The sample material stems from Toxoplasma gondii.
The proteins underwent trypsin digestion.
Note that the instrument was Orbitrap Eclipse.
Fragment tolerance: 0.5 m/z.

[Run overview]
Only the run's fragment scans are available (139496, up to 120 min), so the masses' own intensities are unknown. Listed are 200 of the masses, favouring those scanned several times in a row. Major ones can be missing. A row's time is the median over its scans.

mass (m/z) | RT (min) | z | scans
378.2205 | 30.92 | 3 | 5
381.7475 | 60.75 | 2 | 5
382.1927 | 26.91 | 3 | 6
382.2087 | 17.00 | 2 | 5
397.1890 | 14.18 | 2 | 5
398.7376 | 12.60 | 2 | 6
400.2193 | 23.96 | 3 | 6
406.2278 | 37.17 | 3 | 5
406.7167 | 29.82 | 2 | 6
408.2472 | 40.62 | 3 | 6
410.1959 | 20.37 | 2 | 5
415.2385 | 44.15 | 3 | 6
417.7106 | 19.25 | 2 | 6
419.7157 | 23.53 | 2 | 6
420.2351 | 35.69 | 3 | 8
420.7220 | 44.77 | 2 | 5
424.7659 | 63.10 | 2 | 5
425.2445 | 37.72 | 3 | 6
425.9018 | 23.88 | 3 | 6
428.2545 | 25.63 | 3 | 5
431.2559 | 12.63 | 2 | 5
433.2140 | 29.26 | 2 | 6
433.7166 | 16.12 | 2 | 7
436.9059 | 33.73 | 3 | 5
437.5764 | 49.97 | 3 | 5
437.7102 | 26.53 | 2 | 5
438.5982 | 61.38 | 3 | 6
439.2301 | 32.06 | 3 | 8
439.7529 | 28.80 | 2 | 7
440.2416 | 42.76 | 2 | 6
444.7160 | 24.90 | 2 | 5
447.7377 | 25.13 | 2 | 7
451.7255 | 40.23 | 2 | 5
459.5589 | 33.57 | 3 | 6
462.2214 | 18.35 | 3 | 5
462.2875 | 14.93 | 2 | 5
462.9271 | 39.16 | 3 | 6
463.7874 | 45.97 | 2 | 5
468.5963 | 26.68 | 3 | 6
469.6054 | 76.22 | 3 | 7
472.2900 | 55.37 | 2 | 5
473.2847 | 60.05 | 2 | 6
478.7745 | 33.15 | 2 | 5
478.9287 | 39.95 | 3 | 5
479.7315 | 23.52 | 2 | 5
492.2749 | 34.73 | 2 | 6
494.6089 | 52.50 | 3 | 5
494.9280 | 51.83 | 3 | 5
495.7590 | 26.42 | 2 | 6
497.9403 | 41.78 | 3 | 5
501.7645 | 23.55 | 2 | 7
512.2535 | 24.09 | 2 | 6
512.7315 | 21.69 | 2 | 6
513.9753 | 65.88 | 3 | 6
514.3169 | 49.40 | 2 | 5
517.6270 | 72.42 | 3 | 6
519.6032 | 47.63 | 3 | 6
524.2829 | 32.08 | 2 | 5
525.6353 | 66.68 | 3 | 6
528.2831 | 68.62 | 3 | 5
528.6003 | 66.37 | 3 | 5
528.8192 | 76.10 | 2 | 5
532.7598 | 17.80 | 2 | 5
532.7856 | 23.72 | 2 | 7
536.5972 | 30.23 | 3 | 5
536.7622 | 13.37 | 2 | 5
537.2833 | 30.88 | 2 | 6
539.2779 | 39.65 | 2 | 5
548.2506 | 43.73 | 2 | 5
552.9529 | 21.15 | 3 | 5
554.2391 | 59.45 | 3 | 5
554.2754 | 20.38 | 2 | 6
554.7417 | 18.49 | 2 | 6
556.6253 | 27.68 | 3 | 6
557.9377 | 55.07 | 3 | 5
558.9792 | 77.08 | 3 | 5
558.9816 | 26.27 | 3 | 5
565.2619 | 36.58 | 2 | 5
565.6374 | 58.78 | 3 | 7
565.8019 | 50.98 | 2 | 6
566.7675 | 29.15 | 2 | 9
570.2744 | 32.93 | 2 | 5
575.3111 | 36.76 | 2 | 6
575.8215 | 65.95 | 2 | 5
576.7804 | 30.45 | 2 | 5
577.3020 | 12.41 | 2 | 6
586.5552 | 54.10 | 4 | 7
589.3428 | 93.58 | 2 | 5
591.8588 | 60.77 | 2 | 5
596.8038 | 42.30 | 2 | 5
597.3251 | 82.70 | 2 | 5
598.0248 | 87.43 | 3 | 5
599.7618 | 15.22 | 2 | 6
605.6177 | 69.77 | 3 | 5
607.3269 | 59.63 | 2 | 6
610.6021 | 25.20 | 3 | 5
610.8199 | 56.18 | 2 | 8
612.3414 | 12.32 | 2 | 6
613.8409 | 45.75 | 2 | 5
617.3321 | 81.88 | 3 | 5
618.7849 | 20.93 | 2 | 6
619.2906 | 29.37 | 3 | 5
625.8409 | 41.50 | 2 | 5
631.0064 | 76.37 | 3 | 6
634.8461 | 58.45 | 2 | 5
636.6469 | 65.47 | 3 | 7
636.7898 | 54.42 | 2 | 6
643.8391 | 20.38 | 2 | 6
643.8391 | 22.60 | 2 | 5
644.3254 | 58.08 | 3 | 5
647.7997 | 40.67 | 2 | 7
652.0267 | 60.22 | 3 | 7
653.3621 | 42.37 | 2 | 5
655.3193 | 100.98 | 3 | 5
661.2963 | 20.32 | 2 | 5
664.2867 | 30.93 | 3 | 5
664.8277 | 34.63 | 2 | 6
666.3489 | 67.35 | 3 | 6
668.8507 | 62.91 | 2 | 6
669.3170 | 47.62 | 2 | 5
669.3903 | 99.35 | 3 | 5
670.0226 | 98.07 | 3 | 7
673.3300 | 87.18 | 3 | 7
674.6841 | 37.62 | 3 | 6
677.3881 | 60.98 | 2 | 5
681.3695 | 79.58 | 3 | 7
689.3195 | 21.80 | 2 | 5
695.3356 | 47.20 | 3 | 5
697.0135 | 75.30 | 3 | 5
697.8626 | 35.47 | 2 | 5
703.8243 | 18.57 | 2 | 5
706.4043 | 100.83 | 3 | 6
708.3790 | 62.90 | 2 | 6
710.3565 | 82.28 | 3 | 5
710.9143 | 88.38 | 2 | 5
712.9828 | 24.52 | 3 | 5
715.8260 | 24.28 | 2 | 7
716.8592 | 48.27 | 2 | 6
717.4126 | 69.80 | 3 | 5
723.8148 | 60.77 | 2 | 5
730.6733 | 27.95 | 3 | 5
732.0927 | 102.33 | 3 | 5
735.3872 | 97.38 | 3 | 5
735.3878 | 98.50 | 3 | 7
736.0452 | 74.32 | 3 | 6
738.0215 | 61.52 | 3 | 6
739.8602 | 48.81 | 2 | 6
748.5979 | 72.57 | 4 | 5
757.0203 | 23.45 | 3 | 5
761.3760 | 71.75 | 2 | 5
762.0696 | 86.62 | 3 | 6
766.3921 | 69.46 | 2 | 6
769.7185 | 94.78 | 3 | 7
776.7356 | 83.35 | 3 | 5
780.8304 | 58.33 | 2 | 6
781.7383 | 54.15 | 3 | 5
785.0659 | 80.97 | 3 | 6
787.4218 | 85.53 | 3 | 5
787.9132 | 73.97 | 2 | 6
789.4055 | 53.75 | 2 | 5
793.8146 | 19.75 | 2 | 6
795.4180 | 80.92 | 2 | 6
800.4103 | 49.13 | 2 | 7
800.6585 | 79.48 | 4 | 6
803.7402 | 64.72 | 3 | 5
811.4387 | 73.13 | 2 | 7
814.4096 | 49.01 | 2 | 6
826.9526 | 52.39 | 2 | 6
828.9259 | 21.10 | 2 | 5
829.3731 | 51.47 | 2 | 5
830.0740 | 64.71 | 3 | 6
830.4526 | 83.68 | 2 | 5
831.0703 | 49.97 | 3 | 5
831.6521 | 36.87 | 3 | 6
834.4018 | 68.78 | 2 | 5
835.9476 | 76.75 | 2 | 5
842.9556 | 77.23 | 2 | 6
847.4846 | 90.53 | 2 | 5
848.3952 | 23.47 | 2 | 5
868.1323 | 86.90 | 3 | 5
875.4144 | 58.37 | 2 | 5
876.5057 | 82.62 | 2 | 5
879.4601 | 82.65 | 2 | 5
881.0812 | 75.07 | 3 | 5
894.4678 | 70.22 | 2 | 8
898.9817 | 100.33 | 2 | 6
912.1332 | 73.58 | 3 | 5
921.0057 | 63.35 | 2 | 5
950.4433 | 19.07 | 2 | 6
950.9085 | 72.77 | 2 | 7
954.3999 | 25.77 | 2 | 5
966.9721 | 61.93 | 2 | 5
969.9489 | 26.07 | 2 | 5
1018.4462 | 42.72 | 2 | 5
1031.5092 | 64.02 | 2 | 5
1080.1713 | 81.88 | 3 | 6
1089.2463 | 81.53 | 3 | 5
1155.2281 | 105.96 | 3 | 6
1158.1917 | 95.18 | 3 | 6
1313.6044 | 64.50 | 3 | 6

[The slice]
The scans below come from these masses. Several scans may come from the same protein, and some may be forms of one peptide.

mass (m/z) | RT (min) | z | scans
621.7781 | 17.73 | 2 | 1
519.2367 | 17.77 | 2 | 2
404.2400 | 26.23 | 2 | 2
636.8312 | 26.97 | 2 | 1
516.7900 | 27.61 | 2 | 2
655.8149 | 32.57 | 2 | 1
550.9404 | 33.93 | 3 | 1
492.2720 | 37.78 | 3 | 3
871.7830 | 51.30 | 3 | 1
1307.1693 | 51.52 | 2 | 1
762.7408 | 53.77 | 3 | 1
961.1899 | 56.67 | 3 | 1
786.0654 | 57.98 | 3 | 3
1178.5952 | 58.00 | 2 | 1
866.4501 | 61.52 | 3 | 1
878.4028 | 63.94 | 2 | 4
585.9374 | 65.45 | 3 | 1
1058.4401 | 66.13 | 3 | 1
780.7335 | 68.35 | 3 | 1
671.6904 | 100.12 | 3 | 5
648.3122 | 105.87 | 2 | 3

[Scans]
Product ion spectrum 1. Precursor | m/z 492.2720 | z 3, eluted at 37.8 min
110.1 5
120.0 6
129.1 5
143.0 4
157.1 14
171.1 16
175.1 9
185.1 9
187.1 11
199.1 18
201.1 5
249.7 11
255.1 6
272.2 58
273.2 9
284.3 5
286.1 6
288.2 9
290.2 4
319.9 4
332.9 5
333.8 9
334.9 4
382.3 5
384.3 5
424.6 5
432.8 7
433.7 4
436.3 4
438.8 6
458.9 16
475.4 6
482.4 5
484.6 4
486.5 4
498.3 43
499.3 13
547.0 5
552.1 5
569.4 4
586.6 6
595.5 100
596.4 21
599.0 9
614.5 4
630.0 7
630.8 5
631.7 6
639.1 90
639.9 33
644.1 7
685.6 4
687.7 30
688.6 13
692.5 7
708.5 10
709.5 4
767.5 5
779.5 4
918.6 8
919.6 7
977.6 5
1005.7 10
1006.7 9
Peptide: TPSPERVPIPEPR (99%)
Peak annotations: 595.5 (y10++); 639.1 (y11++); 272.2 (y2); 498.3 (y4); 687.7 (y12++); 199.1 (b2); 458.9 (y12+++); 171.1 (a2); 157.1 (y1-H2O); 499.3 (y4 M+1); 249.7 (y4++); 708.5 (y6); 175.1 (y1); 432.8 (b8++); 286.1 (b3); 255.1 (y2-NH3); 767.5 (b7); 482.4 (y8++); 201.1 (y3++); 977.6 (b9); 547.0 (y9++); 709.5 (y6 M+1)

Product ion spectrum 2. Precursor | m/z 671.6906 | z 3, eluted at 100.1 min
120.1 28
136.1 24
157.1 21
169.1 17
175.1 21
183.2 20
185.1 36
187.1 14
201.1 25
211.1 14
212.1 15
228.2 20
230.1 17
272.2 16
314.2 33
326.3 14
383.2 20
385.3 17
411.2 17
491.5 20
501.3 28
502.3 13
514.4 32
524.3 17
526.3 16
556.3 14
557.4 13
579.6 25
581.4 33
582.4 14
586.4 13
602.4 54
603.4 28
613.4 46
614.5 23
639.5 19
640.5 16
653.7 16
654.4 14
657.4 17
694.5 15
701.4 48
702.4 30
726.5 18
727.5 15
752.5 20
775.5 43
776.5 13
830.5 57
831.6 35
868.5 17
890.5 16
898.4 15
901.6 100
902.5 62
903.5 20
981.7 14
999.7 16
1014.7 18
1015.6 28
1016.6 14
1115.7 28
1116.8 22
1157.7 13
Peptide: LAELETLQTLAEVTYYR (99%)
Peak annotations: 901.6 (y7); 902.5 (y7 M+1); 830.5 (y6); 602.4 (y4); 701.4 (y5); 613.4 (y10-H2O++); 185.1 (b2); 831.6 (y6 M+1); 314.2 (b3); 1115.7 (y9); 501.3 (y3); 603.4 (y4 M+1); 136.1 (Imm-Y); 1116.8 (y9 M+1); 157.1 (a2 or y1-H2O); 175.1 (y1); 752.5 (b7-H2O); 491.5 (b9-H2O++); 639.5 (b6-H2O); 1014.7 (y8); 657.4 (b6); 999.7 (b9); 556.3 (b5)

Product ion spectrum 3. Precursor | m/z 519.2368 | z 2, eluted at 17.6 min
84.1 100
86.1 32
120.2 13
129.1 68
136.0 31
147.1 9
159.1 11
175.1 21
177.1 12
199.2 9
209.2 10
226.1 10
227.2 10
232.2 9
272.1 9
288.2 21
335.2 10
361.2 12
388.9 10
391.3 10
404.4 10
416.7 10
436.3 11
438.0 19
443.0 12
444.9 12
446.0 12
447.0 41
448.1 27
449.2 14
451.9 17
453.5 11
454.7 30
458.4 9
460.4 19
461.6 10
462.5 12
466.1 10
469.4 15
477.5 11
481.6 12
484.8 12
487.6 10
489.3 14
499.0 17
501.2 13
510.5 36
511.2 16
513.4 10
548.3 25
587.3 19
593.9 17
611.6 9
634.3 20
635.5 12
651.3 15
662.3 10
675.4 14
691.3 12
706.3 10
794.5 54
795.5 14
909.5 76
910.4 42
Peptide: KDC[Carbamidomethyl]WIC[Carbamidomethyl]R (99%)
Peak annotations: 909.5 (y6); 794.5 (y5); 910.4 (y6 M+1); 510.5 (precursor-H2O++); 86.1 (Imm-L/I); 175.1 (y1); 634.3 (y4); 795.5 (y5 M+1); 159.1 (Imm-W); 226.1 (b2-H2O); 335.2 (y2)

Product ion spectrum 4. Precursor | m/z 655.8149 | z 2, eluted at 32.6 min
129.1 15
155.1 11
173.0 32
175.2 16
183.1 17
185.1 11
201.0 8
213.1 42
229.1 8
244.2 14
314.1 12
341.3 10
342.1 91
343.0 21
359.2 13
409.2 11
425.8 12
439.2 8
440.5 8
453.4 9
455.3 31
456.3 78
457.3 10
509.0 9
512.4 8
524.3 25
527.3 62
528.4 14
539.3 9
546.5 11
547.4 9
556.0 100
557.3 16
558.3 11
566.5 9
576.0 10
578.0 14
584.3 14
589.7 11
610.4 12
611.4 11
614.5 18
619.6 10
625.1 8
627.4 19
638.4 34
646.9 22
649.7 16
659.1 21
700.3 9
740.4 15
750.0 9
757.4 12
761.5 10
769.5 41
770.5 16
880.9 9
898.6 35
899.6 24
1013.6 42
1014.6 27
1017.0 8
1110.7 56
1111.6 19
Peptide: EAPDEIEAPSPR (99%)
Peak annotations: 556.0 (y10++); 456.3 (y4); 527.3 (y5); 1110.7 (y10); 1013.6 (y9); 769.5 (y7); 898.6 (y8); 173.0 (a2); 1014.6 (y9 M+1); 524.3 (b5-H2O); 899.6 (y8 M+1); 646.9 (precursor-H2O++); 627.4 (a6); 1111.6 (y10 M+1); 183.1 (b2-H2O); 770.5 (y7 M+1); 175.2 (y1); 528.4 (y5 M+1); 359.2 (y3); 457.3 (y4 M+1); 341.3 (y3-H2O); 201.0 (b2)

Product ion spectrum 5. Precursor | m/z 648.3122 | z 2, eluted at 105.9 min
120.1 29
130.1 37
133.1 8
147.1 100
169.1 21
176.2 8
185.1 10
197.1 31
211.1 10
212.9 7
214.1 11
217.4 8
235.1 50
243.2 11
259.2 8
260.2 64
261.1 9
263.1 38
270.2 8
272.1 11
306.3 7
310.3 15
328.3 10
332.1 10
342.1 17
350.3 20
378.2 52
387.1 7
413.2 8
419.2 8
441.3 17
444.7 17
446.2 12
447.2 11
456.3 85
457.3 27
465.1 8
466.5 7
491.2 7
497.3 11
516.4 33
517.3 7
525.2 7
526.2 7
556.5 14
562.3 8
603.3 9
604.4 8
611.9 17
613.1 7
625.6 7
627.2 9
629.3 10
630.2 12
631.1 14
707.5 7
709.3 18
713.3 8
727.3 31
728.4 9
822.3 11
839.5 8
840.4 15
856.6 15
Peptide: DFDFSDIPVLQ (99%)
Peak annotations: 147.1 (y1); 456.3 (y4); 260.2 (y2); 378.2 (b3); 235.1 (a2); 263.1 (b2); 130.1 (y1-NH3); 727.3 (b6); 120.1 (Imm-F); 457.3 (y4 M+1); 709.3 (b6-H2O); 840.4 (b7); 243.2 (y2-NH3); 822.3 (b7-H2O); 497.3 (a4); 728.4 (b6 M+1); 525.2 (b4)

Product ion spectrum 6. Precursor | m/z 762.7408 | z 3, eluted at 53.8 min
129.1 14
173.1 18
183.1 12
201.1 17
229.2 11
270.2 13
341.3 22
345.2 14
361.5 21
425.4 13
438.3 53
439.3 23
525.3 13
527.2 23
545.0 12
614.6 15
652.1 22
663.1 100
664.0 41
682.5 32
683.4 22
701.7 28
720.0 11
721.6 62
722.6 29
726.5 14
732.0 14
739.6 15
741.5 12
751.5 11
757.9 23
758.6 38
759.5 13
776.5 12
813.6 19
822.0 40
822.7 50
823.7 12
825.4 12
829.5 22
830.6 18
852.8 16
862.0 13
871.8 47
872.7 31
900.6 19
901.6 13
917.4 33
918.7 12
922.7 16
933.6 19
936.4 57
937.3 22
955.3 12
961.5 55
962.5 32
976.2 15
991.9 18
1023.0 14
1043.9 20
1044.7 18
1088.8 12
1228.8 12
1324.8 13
Peptide: EASQEVQLVNRDPVPVSPPPK (99%)
Peak annotations: 721.6 (y7); 936.4 (y17++); 438.3 (y4); 871.8 (y16++); 822.0 (y15++); 917.4 (y9); 722.6 (y7 M+1); 701.7 (y13++); 527.2 (b5-H2O); 757.9 (y14++); 341.3 (y3); 652.1 (y12++); 361.5 (y7++); 1043.9 (y19++); 900.6 (y9-NH3); 173.1 (a2); 201.1 (b2); 129.1 (y1-H2O); 270.2 (b3-H2O); 901.6 (y9-NH3 M+1); 525.3 (y5); 183.1 (b2-H2O); 720.0 (y20+++)

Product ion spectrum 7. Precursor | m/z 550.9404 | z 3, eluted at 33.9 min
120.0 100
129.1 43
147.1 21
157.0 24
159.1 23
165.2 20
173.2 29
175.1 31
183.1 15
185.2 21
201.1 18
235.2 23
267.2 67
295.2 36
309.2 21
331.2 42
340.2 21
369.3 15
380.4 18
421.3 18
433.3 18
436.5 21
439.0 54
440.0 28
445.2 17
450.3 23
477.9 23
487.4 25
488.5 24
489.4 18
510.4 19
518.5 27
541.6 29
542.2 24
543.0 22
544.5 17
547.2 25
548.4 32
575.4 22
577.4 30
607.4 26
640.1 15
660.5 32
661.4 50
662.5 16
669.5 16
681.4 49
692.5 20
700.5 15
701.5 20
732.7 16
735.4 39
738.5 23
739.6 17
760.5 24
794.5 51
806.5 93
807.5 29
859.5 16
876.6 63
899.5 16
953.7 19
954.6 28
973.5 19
Peptide: EGSVSDSLPTAPHTPR (98%)
Peak annotations: 876.6 (y8); 439.0 (y8++); 175.1 (y1); 607.4 (y5); 487.4 (b10++); 159.1 (a2); 575.4 (b6); 510.4 (y4); 973.5 (b10); 640.1 (y12++ or b13++)

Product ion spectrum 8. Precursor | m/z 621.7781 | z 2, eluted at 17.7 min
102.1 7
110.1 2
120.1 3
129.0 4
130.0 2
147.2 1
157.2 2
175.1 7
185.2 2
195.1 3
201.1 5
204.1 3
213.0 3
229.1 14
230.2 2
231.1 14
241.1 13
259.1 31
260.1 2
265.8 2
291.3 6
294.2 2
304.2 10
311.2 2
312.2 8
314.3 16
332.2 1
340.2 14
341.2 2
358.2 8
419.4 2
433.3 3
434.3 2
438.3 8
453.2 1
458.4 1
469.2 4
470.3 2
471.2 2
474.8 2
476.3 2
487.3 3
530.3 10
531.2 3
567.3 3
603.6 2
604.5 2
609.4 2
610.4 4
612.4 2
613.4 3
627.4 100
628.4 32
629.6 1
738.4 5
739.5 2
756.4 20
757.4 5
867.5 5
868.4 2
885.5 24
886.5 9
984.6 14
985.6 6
Peptide: EEVEEPPEER (99%)
Peak annotations: 627.4 (y5); 628.4 (y5 M+1); 259.1 (b2); 885.5 (y7); 756.4 (y6); 314.3 (y5++); 231.1 (a2); 340.2 (b3-H2O); 984.6 (y8); 241.1 (b2-H2O); 530.3 (y4); 304.2 (y2); 886.5 (y7 M+1); 358.2 (b3); 175.1 (y1); 102.1 (a1); 985.6 (y8 M+1); 757.4 (y6 M+1); 867.5 (y7-H2O); 738.4 (y6-H2O); 610.4 (y5-NH3); 469.2 (b4-H2O); 531.2 (y4 M+1); 487.3 (b4); 433.3 (y3); 739.5 (y6-H2O M+1); 609.4 (y5-H2O); 157.2 (y1-H2O)

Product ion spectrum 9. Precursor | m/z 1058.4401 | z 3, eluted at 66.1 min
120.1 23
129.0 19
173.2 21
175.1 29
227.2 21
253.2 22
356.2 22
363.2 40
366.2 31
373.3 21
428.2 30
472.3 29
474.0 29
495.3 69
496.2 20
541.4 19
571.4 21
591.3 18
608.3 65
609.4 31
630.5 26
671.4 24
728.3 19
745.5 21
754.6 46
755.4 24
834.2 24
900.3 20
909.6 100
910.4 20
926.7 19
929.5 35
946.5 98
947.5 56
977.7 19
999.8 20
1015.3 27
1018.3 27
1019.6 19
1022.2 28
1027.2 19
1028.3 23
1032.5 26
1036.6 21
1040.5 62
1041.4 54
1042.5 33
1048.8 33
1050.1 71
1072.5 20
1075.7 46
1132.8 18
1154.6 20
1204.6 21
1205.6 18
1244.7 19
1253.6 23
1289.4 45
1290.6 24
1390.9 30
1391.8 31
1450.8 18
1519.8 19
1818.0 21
Peptide: DHIELPEDEEENGFEGEEEPEEEVSEK (99%)
Peak annotations: 946.5 (y8); 1050.1 (b18++); 495.3 (b4); 608.3 (b5); 947.5 (y8 M+1); 1075.7 (y9); 754.6 (b13++); 363.2 (y3); 929.5 (y8-NH3); 1048.8 (y18++); 366.2 (b3); 609.4 (b5 M+1); 474.0 (y8++); 834.2 (y14++); 120.1 (Imm-F); 253.2 (b2); 1204.6 (y10); 745.5 (b13-H2O++); 496.2 (b4 M+1); 1519.8 (y13); 591.3 (y5); 1205.6 (y10 M+1)

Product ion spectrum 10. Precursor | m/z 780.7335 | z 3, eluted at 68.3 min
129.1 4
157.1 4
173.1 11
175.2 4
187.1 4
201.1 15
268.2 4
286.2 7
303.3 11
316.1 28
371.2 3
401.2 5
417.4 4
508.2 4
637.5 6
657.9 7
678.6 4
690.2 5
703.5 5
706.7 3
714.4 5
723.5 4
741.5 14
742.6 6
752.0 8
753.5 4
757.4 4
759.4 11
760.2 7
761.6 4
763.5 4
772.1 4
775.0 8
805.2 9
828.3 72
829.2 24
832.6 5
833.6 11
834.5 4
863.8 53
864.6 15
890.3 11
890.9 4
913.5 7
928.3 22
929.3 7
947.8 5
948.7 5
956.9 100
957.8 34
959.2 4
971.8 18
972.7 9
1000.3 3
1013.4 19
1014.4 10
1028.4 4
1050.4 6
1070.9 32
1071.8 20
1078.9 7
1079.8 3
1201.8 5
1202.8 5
Peptide: AEDLGEAPLSRPASIPVEMTTR (99%)
Peak annotations: 956.9 (y18++); 828.3 (y15++); 863.8 (y16++); 1070.9 (y20++); 316.1 (b3); 928.3 (y17++); 1013.4 (y19++); 201.1 (b2); 833.6 (y7); 173.1 (a2); 775.0 (precursor-H2O+++); 637.5 (y5); 1201.8 (y11); 157.1 (y1-H2O); 508.2 (y4); 417.4 (y7++); 834.5 (y7 M+1); 175.2 (y1)

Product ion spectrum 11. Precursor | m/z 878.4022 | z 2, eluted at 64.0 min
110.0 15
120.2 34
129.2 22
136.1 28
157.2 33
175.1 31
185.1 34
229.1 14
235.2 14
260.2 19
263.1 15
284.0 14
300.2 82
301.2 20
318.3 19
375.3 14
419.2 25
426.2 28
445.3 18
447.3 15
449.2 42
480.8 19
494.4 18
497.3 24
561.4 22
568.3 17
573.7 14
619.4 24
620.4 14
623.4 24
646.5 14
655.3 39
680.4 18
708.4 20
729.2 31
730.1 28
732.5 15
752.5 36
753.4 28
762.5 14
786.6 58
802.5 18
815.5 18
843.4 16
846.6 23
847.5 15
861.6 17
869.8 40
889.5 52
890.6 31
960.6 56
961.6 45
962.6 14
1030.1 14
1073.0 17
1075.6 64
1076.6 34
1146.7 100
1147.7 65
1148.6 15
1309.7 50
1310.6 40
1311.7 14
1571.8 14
Peptide: AIDFYADAHEEFTAR (99%)
Peak annotations: 1146.7 (y10); 300.2 (b3); 1147.7 (y10 M+1); 1075.6 (y9); 786.6 (y13++); 960.6 (y8); 889.5 (y7); 1309.7 (y11); 869.8 (precursor-H2O++); 1310.6 (y11 M+1); 655.3 (y11++); 752.5 (y6); 185.1 (b2); 120.2 (Imm-F); 1076.6 (y9 M+1); 157.2 (a2); 175.1 (y1); 729.2 (y12++); 890.6 (y7 M+1); 136.1 (Imm-Y); 623.4 (y5); 480.8 (y8++); 494.4 (y4); 445.3 (y7++); 447.3 (b4); 110.0 (Imm-H); 646.5 (y11-H2O++); 1571.8 (y13); 229.1 (y2-NH3)

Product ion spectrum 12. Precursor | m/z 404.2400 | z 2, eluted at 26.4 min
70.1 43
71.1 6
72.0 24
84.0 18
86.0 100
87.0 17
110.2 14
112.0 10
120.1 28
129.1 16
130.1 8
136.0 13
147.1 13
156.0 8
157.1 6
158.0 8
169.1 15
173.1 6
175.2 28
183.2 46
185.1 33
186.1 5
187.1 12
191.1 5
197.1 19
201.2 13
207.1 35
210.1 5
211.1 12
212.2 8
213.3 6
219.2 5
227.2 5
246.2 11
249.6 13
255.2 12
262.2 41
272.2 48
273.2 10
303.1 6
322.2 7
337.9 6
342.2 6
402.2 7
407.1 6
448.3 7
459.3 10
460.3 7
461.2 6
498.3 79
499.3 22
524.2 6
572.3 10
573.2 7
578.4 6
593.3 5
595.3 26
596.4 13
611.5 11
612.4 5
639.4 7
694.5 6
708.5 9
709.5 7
Compared with scan 1, the neutral mass is about 667.33 Da lighter. Recurring here: that scan's y1, y2, y4, y4++ and y6.
Peptide: VPIPEPR (85%) / VPLPEPR (5%)
Mass alone cannot separate the I and L versions.
Peak annotations under the best match: 86.0 (Imm-L/I); 498.3 (y4); 272.2 (y2); 70.1 (Imm-P); 175.2 (y1); 499.3 (y4 M+1); 197.1 (b2); 169.1 (a2); 249.6 (y4++); 255.2 (y2-NH3); 611.5 (y5); 708.5 (y6); 158.0 (y1-NH3); 593.3 (y5-H2O); 612.4 (y5 M+1)

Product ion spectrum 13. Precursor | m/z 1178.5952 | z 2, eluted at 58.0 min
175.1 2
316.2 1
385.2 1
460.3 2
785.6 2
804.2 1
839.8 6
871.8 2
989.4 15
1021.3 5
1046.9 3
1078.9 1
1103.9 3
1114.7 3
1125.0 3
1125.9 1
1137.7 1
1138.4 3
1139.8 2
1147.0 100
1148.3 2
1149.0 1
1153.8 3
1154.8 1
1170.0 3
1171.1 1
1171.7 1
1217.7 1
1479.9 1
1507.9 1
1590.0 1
Against scan 10, the neutral mass is about 16.00 Da heavier. Shared peaks include that scan's b3 and y1. Moved by the same mass, divided by the ion's charge: scan 10's y16++ to 871.8, y19++ to 1021.3.
Peptide: AEDLGEAPLSRPASIPVEM[Oxidation]TTR (90%)
Peak annotations: 1021.3 (y19++); 1170.0 (precursor-H2O++); 871.8 (y16++); 175.1 (y1); 316.2 (b3); 1507.9 (b15)

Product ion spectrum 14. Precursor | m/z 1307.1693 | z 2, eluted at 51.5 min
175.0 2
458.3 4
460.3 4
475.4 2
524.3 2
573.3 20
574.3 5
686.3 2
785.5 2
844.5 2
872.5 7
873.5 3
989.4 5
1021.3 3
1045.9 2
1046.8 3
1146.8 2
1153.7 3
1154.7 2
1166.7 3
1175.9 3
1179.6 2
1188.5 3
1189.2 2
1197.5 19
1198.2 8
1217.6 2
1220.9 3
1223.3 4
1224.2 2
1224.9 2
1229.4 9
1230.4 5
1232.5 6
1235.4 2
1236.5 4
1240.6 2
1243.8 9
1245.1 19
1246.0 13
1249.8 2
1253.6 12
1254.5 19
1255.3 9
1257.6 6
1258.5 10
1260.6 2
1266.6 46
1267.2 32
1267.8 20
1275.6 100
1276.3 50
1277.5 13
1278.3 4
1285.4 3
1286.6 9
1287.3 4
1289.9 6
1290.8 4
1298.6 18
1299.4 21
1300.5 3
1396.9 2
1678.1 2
Relative to scan 13, the neutral mass is about 257.15 Da heavier. Shared peaks include that scan's y1 and y19++. Moved by the same mass: that scan's b3 to 573.3 (b5 here).
Peptide: TRAEDLGEAPLSRPASIPVEM[Oxidation]TTR (90%)
Peak annotations: 573.3 (b5); 872.5 (b8); 574.3 (b5 M+1); 458.3 (b4); 1021.3 (y19++); 1153.7 (b11); 873.5 (b8 M+1); 175.0 (y1); 1240.6 (b12); 686.3 (b6); 1217.6 (y11); 1154.7 (b11 M+1); 524.3 (y4); 1396.9 (b13)

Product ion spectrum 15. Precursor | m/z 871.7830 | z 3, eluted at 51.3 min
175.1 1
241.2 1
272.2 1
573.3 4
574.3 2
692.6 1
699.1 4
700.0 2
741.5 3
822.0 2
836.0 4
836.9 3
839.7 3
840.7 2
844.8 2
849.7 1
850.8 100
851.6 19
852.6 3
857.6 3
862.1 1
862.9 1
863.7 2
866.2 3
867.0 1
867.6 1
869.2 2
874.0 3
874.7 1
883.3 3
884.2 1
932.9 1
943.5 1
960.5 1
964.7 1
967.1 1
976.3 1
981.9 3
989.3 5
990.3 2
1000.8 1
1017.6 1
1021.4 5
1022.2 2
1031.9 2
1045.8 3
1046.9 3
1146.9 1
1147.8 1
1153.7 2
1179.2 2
Peptide: TRAEDLGEAPLSRPASIPVEM[Oxidation]TTR (90%)
Peak annotations: 1021.4 (y19++); 836.0 (y15++); 573.3 (b5); 699.1 (b13++); 874.0 (b17-H2O++); 1045.8 (b20++); 883.3 (b17++); 574.3 (b5 M+1)

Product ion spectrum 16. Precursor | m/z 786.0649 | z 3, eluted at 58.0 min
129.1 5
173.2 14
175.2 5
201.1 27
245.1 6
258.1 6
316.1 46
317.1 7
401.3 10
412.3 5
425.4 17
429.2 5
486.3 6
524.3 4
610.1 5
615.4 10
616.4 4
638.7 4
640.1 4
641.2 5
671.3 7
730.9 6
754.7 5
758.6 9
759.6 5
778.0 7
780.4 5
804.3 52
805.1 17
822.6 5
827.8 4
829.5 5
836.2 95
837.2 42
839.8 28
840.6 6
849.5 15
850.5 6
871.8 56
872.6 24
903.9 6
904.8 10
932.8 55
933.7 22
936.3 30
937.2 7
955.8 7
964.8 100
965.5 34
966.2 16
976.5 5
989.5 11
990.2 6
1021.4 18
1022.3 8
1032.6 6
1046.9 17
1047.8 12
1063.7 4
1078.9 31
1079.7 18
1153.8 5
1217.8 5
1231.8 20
The same neutral mass as scan 13, at another charge and at about the same time. The peaks in common include that scan's b3, y1, y16++ and y19++.
Peptide: AEDLGEAPLSRPASIPVEM[Oxidation]TTR (99%)
Peak annotations: 964.8 (y18++); 836.2 (y15++); 871.8 (y16++); 316.1 (b3); 965.5 (b10-H2O); 1078.9 (y20++); 936.3 (y17++); 201.1 (b2); 1021.4 (y19++); 425.4 (y7++); 849.5 (y7); 173.2 (a2); 401.3 (a4); 615.4 (b6); 258.1 (y2-H2O); 730.9 (y13++); 486.3 (b5); 850.5 (y7 M+1); 1217.8 (y11); 754.7 (b15++); 175.2 (y1); 429.2 (b4); 616.4 (b6 M+1); 524.3 (y4)

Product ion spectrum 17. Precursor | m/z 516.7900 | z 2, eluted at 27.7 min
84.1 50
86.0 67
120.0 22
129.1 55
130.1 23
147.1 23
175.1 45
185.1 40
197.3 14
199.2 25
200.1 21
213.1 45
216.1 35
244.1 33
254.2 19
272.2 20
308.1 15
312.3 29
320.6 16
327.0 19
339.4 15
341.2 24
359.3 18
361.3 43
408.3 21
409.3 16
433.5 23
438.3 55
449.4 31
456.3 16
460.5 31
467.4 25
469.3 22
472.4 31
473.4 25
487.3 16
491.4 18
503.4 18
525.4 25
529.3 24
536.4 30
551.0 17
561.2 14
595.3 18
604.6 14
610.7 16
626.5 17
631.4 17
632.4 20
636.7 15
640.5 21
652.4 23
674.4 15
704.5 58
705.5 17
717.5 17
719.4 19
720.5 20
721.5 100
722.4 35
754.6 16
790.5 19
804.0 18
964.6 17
Against scan 6, this peptide measures about 1253.64 Da lighter. Recurring here: that scan's y3, y4, y5, y7 and y7++.
Peptide: DPVPVSPPPK (99%)
Peak annotations: 721.5 (y7); 438.3 (y4); 129.1 (y1-H2O); 213.1 (b2); 361.3 (y7++); 185.1 (a2); 722.4 (y7 M+1); 244.1 (y2); 312.3 (b3); 525.4 (y5); 341.2 (y3); 147.1 (y1); 595.3 (b6); 674.4 (b7-H2O)

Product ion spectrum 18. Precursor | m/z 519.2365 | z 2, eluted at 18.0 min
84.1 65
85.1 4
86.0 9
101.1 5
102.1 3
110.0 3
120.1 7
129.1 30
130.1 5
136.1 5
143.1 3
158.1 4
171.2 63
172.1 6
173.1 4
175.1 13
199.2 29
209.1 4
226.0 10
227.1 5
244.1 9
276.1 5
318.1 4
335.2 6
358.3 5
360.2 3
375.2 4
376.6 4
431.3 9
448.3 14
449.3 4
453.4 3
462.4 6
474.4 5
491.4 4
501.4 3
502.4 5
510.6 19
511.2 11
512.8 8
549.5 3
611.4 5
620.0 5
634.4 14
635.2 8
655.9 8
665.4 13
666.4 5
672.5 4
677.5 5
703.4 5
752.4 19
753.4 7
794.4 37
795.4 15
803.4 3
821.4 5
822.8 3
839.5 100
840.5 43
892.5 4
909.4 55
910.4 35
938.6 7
Same precursor as scan 3 and at about the same time. The peaks in common include that scan's y1, y2, y4, y5 and y6.
Peptide: KDC[Carbamidomethyl]WIC[Carbamidomethyl]R (99%)
Peak annotations: 909.4 (y6); 794.4 (y5); 910.4 (y6 M+1); 510.6 (precursor-H2O++); 795.4 (y5 M+1); 634.4 (y4); 448.3 (y3); 175.1 (y1); 511.2 (precursor-NH3++); 226.0 (b2-H2O); 86.0 (Imm-L/I); 244.1 (b2); 431.3 (y3-NH3); 635.2 (y4 M+1); 335.2 (y2); 703.4 (b5); 101.1 (a1); 449.3 (y3 M+1); 158.1 (y1-NH3)

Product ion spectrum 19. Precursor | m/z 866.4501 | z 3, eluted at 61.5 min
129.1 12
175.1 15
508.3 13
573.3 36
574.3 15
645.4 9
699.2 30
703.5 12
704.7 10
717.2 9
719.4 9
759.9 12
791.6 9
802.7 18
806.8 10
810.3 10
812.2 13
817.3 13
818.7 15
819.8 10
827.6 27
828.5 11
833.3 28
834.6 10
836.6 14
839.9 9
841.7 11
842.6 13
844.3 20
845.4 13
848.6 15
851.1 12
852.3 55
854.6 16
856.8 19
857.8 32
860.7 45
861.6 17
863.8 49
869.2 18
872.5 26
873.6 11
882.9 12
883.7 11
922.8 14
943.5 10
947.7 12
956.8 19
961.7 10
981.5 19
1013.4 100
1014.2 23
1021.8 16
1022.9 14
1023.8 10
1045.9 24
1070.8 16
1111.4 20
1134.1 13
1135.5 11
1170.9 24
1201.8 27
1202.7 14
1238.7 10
Against scan 14, the neutral mass is about 16.00 Da lighter. The peaks in common include scan 14's b5, b8 and y1. Shifted by that mass, divided by the ion's charge: scan 14's y4 to 508.3, y11 to 1201.8, y19++ to 1013.4.
Peptide: TRAEDLGEAPLSRPASIPVEMTTR (99%)
Peak annotations: 1013.4 (y19++); 863.8 (y16++); 860.7 (precursor-H2O+++); 573.3 (b5); 699.2 (b13++); 1201.8 (y11); 872.5 (b8); 1170.9 (y22++); 1045.9 (b20++); 1111.4 (b21++); 956.8 (y18++); 981.5 (b19++); 1070.8 (y20++); 574.3 (b5 M+1); 175.1 (y1); 1202.7 (y11 M+1); 922.8 (b18-H2O++); 508.3 (y4); 882.9 (b17++); 873.6 (b8 M+1); 1135.5 (y21++ or b11-H2O); 943.5 (b9); 719.4 (y6-NH3)

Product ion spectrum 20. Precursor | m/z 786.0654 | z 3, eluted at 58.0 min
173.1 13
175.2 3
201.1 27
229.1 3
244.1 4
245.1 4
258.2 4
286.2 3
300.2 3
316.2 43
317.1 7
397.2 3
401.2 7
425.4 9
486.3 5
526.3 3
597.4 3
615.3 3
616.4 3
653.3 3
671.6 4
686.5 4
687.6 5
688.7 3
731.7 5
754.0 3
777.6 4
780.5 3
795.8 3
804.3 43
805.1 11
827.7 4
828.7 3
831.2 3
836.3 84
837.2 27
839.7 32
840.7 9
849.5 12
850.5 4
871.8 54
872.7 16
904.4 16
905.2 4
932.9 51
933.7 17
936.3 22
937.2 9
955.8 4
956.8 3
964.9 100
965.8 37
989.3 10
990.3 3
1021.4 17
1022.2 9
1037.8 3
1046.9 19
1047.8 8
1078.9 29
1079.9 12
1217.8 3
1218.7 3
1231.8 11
The same neutral mass as scan 13, at another charge and at about the same time. Recurring here: that scan's b3, y1, y16++ and y19++.
Peptide: AEDLGEAPLSRPASIPVEM[Oxidation]TTR (99%)
Peak annotations: 964.9 (y18++); 836.3 (y15++); 871.8 (y16++); 316.2 (b3); 1078.9 (y20++); 201.1 (b2); 936.3 (y17++); 1021.4 (y19++); 173.1 (a2); 849.5 (y7); 425.4 (y7++); 401.2 (a4); 687.6 (y12++); 486.3 (b5); 850.5 (y7 M+1); 258.2 (y2-H2O); 686.5 (b7); 1218.7 (b12-H2O); 615.3 (b6); 175.2 (y1); 1217.8 (y11); 653.3 (y5); 597.4 (b6-H2O)

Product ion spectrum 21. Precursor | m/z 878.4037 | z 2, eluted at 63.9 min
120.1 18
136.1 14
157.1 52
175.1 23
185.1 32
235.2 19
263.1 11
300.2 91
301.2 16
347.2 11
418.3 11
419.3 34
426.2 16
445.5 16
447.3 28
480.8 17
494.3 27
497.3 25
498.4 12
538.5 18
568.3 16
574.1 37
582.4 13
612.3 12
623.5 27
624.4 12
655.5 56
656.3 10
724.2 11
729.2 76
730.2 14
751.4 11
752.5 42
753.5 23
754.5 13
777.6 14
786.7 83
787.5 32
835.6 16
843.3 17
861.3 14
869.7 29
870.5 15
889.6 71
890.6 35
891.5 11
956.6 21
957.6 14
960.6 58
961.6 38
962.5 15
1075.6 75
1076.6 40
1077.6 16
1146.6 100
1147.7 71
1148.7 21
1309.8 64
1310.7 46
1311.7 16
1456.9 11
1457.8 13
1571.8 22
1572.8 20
The same precursor as scan 11 and at about the same time. Shared peaks include that scan's y8++, y9, y10, y11, y11++, y12++, y13 and y13++.
Peptide: AIDFYADAHEEFTAR (99%)
Peak annotations: 1146.6 (y10); 300.2 (b3); 786.7 (y13++); 729.2 (y12++); 1075.6 (y9); 889.6 (y7); 1147.7 (y10 M+1); 1309.8 (y11); 960.6 (y8); 655.5 (y11++); 157.1 (a2 or y1-H2O); 1310.7 (y11 M+1); 752.5 (y6); 1076.6 (y9 M+1); 961.6 (y8 M+1); 574.1 (y10++); 890.6 (y7 M+1); 185.1 (b2); 869.7 (precursor-H2O++); 447.3 (b4); 623.5 (y5); 494.3 (y4); 175.1 (y1); 753.5 (y6 M+1); 1571.8 (y13); 1572.8 (y13 M+1); 538.5 (y9++); 120.1 (Imm-F); 843.3 (y14++); 480.8 (y8++); 445.5 (y7++); 136.1 (Imm-Y); 777.6 (y13-H2O++); 582.4 (a5); 1457.8 (y12 M+1); 624.4 (y5 M+1); 1456.9 (y12); 347.2 (y3)

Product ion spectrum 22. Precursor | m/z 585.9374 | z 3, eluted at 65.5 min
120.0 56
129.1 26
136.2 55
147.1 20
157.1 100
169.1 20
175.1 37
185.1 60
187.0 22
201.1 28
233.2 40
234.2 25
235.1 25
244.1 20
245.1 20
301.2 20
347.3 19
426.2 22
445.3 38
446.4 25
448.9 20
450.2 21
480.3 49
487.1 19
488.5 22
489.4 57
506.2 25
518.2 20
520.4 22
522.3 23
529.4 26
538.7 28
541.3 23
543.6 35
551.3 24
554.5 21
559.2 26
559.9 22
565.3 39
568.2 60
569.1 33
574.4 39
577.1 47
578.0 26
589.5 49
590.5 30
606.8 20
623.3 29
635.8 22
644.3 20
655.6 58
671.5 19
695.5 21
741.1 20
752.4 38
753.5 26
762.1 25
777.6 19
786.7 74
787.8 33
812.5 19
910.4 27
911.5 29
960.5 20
Same neutral mass as scan 11, in a different charge state. The peaks in common include scan 11's b2, y1, y5, y6, y7++, y8, y11++ and y13++.
Peptide: AIDFYADAHEEFTAR (99%)
Peak annotations: 157.1 (a2 or y1-H2O); 786.7 (y13++); 185.1 (b2); 655.6 (y11++); 120.0 (Imm-F); 136.2 (Imm-Y); 752.4 (y6); 445.3 (y7++); 175.1 (y1); 623.3 (y5); 538.7 (y9++); 960.5 (y8); 347.3 (y3)

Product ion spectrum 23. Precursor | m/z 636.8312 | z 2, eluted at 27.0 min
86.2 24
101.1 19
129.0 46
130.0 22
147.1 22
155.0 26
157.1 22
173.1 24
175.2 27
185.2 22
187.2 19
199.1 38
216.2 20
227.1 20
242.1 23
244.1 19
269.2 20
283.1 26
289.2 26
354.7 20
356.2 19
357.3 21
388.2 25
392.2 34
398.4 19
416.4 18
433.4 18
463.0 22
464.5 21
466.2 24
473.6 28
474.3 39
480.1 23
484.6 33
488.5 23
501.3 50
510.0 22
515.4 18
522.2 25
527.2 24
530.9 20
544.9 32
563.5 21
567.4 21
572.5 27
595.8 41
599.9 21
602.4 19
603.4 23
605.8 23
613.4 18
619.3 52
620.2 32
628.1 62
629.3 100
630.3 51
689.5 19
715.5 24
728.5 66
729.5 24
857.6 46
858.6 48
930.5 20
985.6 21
Peptide: EASQEVQLVNR (99%)
Peak annotations: 629.3 (y5); 728.5 (y6); 628.1 (precursor-H2O++); 630.3 (y5 M+1); 501.3 (y4); 857.6 (y7); 572.5 (y10++); 175.2 (y1); 289.2 (y2); 388.2 (y3); 729.5 (y6 M+1); 173.1 (a2); 527.2 (b5-H2O); 86.2 (Imm-L/I); 157.1 (y1-H2O); 985.6 (y8)

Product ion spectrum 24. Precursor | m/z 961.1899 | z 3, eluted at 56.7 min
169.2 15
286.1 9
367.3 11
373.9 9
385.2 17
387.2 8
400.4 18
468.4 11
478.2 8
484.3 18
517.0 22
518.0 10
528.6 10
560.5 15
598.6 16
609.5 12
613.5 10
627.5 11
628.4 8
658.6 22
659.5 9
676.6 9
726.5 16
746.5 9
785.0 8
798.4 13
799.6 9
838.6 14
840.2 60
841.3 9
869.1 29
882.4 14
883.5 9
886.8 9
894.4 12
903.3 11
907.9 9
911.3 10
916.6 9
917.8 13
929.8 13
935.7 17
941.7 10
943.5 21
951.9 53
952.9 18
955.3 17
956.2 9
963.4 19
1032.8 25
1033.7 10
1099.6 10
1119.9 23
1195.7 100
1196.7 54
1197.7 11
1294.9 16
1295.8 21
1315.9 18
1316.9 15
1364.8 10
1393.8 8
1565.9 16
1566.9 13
Peptide: EASQ[Deamidated]EVQLVNRDPVPVSPPPKAPGQLK (35%) / EASQEVQLVNRDPVPVSPPPKAPGQLK picked at isotope +1 (10%) / EASQEVQ[Deamidated]LVNRDPVPVSPPPKAPGQLK (5%) / EASQEVQLVN[Deamidated]RDPVPVSPPPKAPGQLK (5%)
Peak annotations under the best match: 1032.8 (y10); 1119.9 (y11); 517.0 (y10++); 658.6 (y13++); 1315.9 (y13); 400.4 (b4-NH3); 935.7 (y9); 1316.9 (y13 M+1); 560.5 (y11++); 882.4 (b16++); 838.6 (y8); 468.4 (y9++); 627.5 (b6-H2O or y18-H2O+++); 1099.6 (b10); 613.5 (y6); 1033.7 (y10 M+1); 916.6 (b17-H2O++)

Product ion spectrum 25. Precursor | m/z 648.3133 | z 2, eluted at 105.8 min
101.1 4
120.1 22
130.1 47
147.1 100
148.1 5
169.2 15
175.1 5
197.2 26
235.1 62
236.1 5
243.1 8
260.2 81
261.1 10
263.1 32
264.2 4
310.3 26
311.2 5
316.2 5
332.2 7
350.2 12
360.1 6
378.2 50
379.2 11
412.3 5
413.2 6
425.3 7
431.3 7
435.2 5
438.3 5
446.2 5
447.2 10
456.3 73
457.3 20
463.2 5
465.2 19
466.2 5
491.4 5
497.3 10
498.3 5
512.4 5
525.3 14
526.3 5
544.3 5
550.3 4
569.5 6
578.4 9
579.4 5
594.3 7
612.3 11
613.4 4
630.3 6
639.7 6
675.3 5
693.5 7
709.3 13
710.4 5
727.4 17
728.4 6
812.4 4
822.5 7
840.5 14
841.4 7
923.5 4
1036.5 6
Same precursor as scan 5 and at about the same time. The peaks in common include that scan's b2, b3, b4, b6, b7, y1, y2 and y4.
Peptide: DFDFSDIPVLQ (99%)
Peak annotations: 147.1 (y1); 260.2 (y2); 456.3 (y4); 235.1 (a2); 378.2 (b3); 130.1 (y1-NH3); 263.1 (b2); 120.1 (Imm-F); 457.3 (y4 M+1); 727.4 (b6); 840.5 (b7); 525.3 (b4); 709.3 (b6-H2O); 350.2 (a3); 379.2 (b3 M+1); 612.3 (b5); 497.3 (a4); 243.1 (y2-NH3); 822.5 (b7-H2O); 594.3 (b5-H2O); 841.4 (b7 M+1); 1036.5 (b9); 569.5 (y5); 360.1 (b3-H2O); 728.4 (b6 M+1); 710.4 (b6-H2O M+1); 526.3 (b4 M+1); 438.3 (y4-H2O); 613.4 (b5 M+1); 812.4 (a7)

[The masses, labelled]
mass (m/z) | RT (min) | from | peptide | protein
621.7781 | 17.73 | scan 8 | EEVEEPPEER | Uncharacterized protein (A0A125YH80)
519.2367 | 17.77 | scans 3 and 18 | KDC[Carbamidomethyl]WIC[Carbamidomethyl]R | Uncharacterized protein (A0A125YH80)
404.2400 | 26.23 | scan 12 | VPIPEPR | Uncharacterized protein (A0A125YH80)
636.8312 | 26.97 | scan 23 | EASQEVQLVNR | Uncharacterized protein (A0A125YH80)
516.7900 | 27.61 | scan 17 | DPVPVSPPPK | Uncharacterized protein (A0A125YH80)
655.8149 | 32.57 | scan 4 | EAPDEIEAPSPR | Uncharacterized protein (A0A125YH80)
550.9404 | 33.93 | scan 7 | EGSVSDSLPTAPHTPR | Uncharacterized protein (A0A125YH80)
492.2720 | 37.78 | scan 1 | TPSPERVPIPEPR | Uncharacterized protein (A0A125YH80)
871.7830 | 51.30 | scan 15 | TRAEDLGEAPLSRPASIPVEM[Oxidation]TTR | Uncharacterized protein (A0A125YH80)
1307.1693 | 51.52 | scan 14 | TRAEDLGEAPLSRPASIPVEM[Oxidation]TTR | Uncharacterized protein (A0A125YH80)
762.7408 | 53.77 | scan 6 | EASQEVQLVNRDPVPVSPPPK | Uncharacterized protein (A0A125YH80)
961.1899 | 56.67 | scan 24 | EASQ[Deamidated]EVQLVNRDPVPVSPPPKAPGQLK (only a guess) | Uncharacterized protein (A0A125YH80), if the peptide is right
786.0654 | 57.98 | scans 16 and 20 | AEDLGEAPLSRPASIPVEM[Oxidation]TTR | Uncharacterized protein (A0A125YH80)
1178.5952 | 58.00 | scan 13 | AEDLGEAPLSRPASIPVEM[Oxidation]TTR | Uncharacterized protein (A0A125YH80)
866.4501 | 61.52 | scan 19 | TRAEDLGEAPLSRPASIPVEMTTR | Uncharacterized protein (A0A125YH80)
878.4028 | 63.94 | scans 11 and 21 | AIDFYADAHEEFTAR | Uncharacterized protein (A0A125YH80)
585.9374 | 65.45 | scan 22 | AIDFYADAHEEFTAR | Uncharacterized protein (A0A125YH80)
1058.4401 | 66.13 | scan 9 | DHIELPEDEEENGFEGEEEPEEEVSEK | Uncharacterized protein (A0A125YH80)
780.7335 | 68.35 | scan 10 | AEDLGEAPLSRPASIPVEMTTR | Uncharacterized protein (A0A125YH80)
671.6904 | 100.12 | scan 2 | LAELETLQTLAEVTYYR | Uncharacterized protein (A0A125YH80)
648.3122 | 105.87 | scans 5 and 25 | DFDFSDIPVLQ | Uncharacterized protein (A0A125YH80)

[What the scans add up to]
- Scans 1, 2, 3, 4, 5, 6, 7, 8, 9, 10, 11, 12, 13, 14, 15, 16, 17, 18, 19, 20, 21, 22, 23 and 25: 15 peptides of Uncharacterized protein (TGME49_246940, A0A125YH80). These scans cover residues 59-121, 142-151, 191-211, 218-230, 285-300, 316-332, 351-365 and 376-393 of its 393 residues. Scan 24 may belong here too.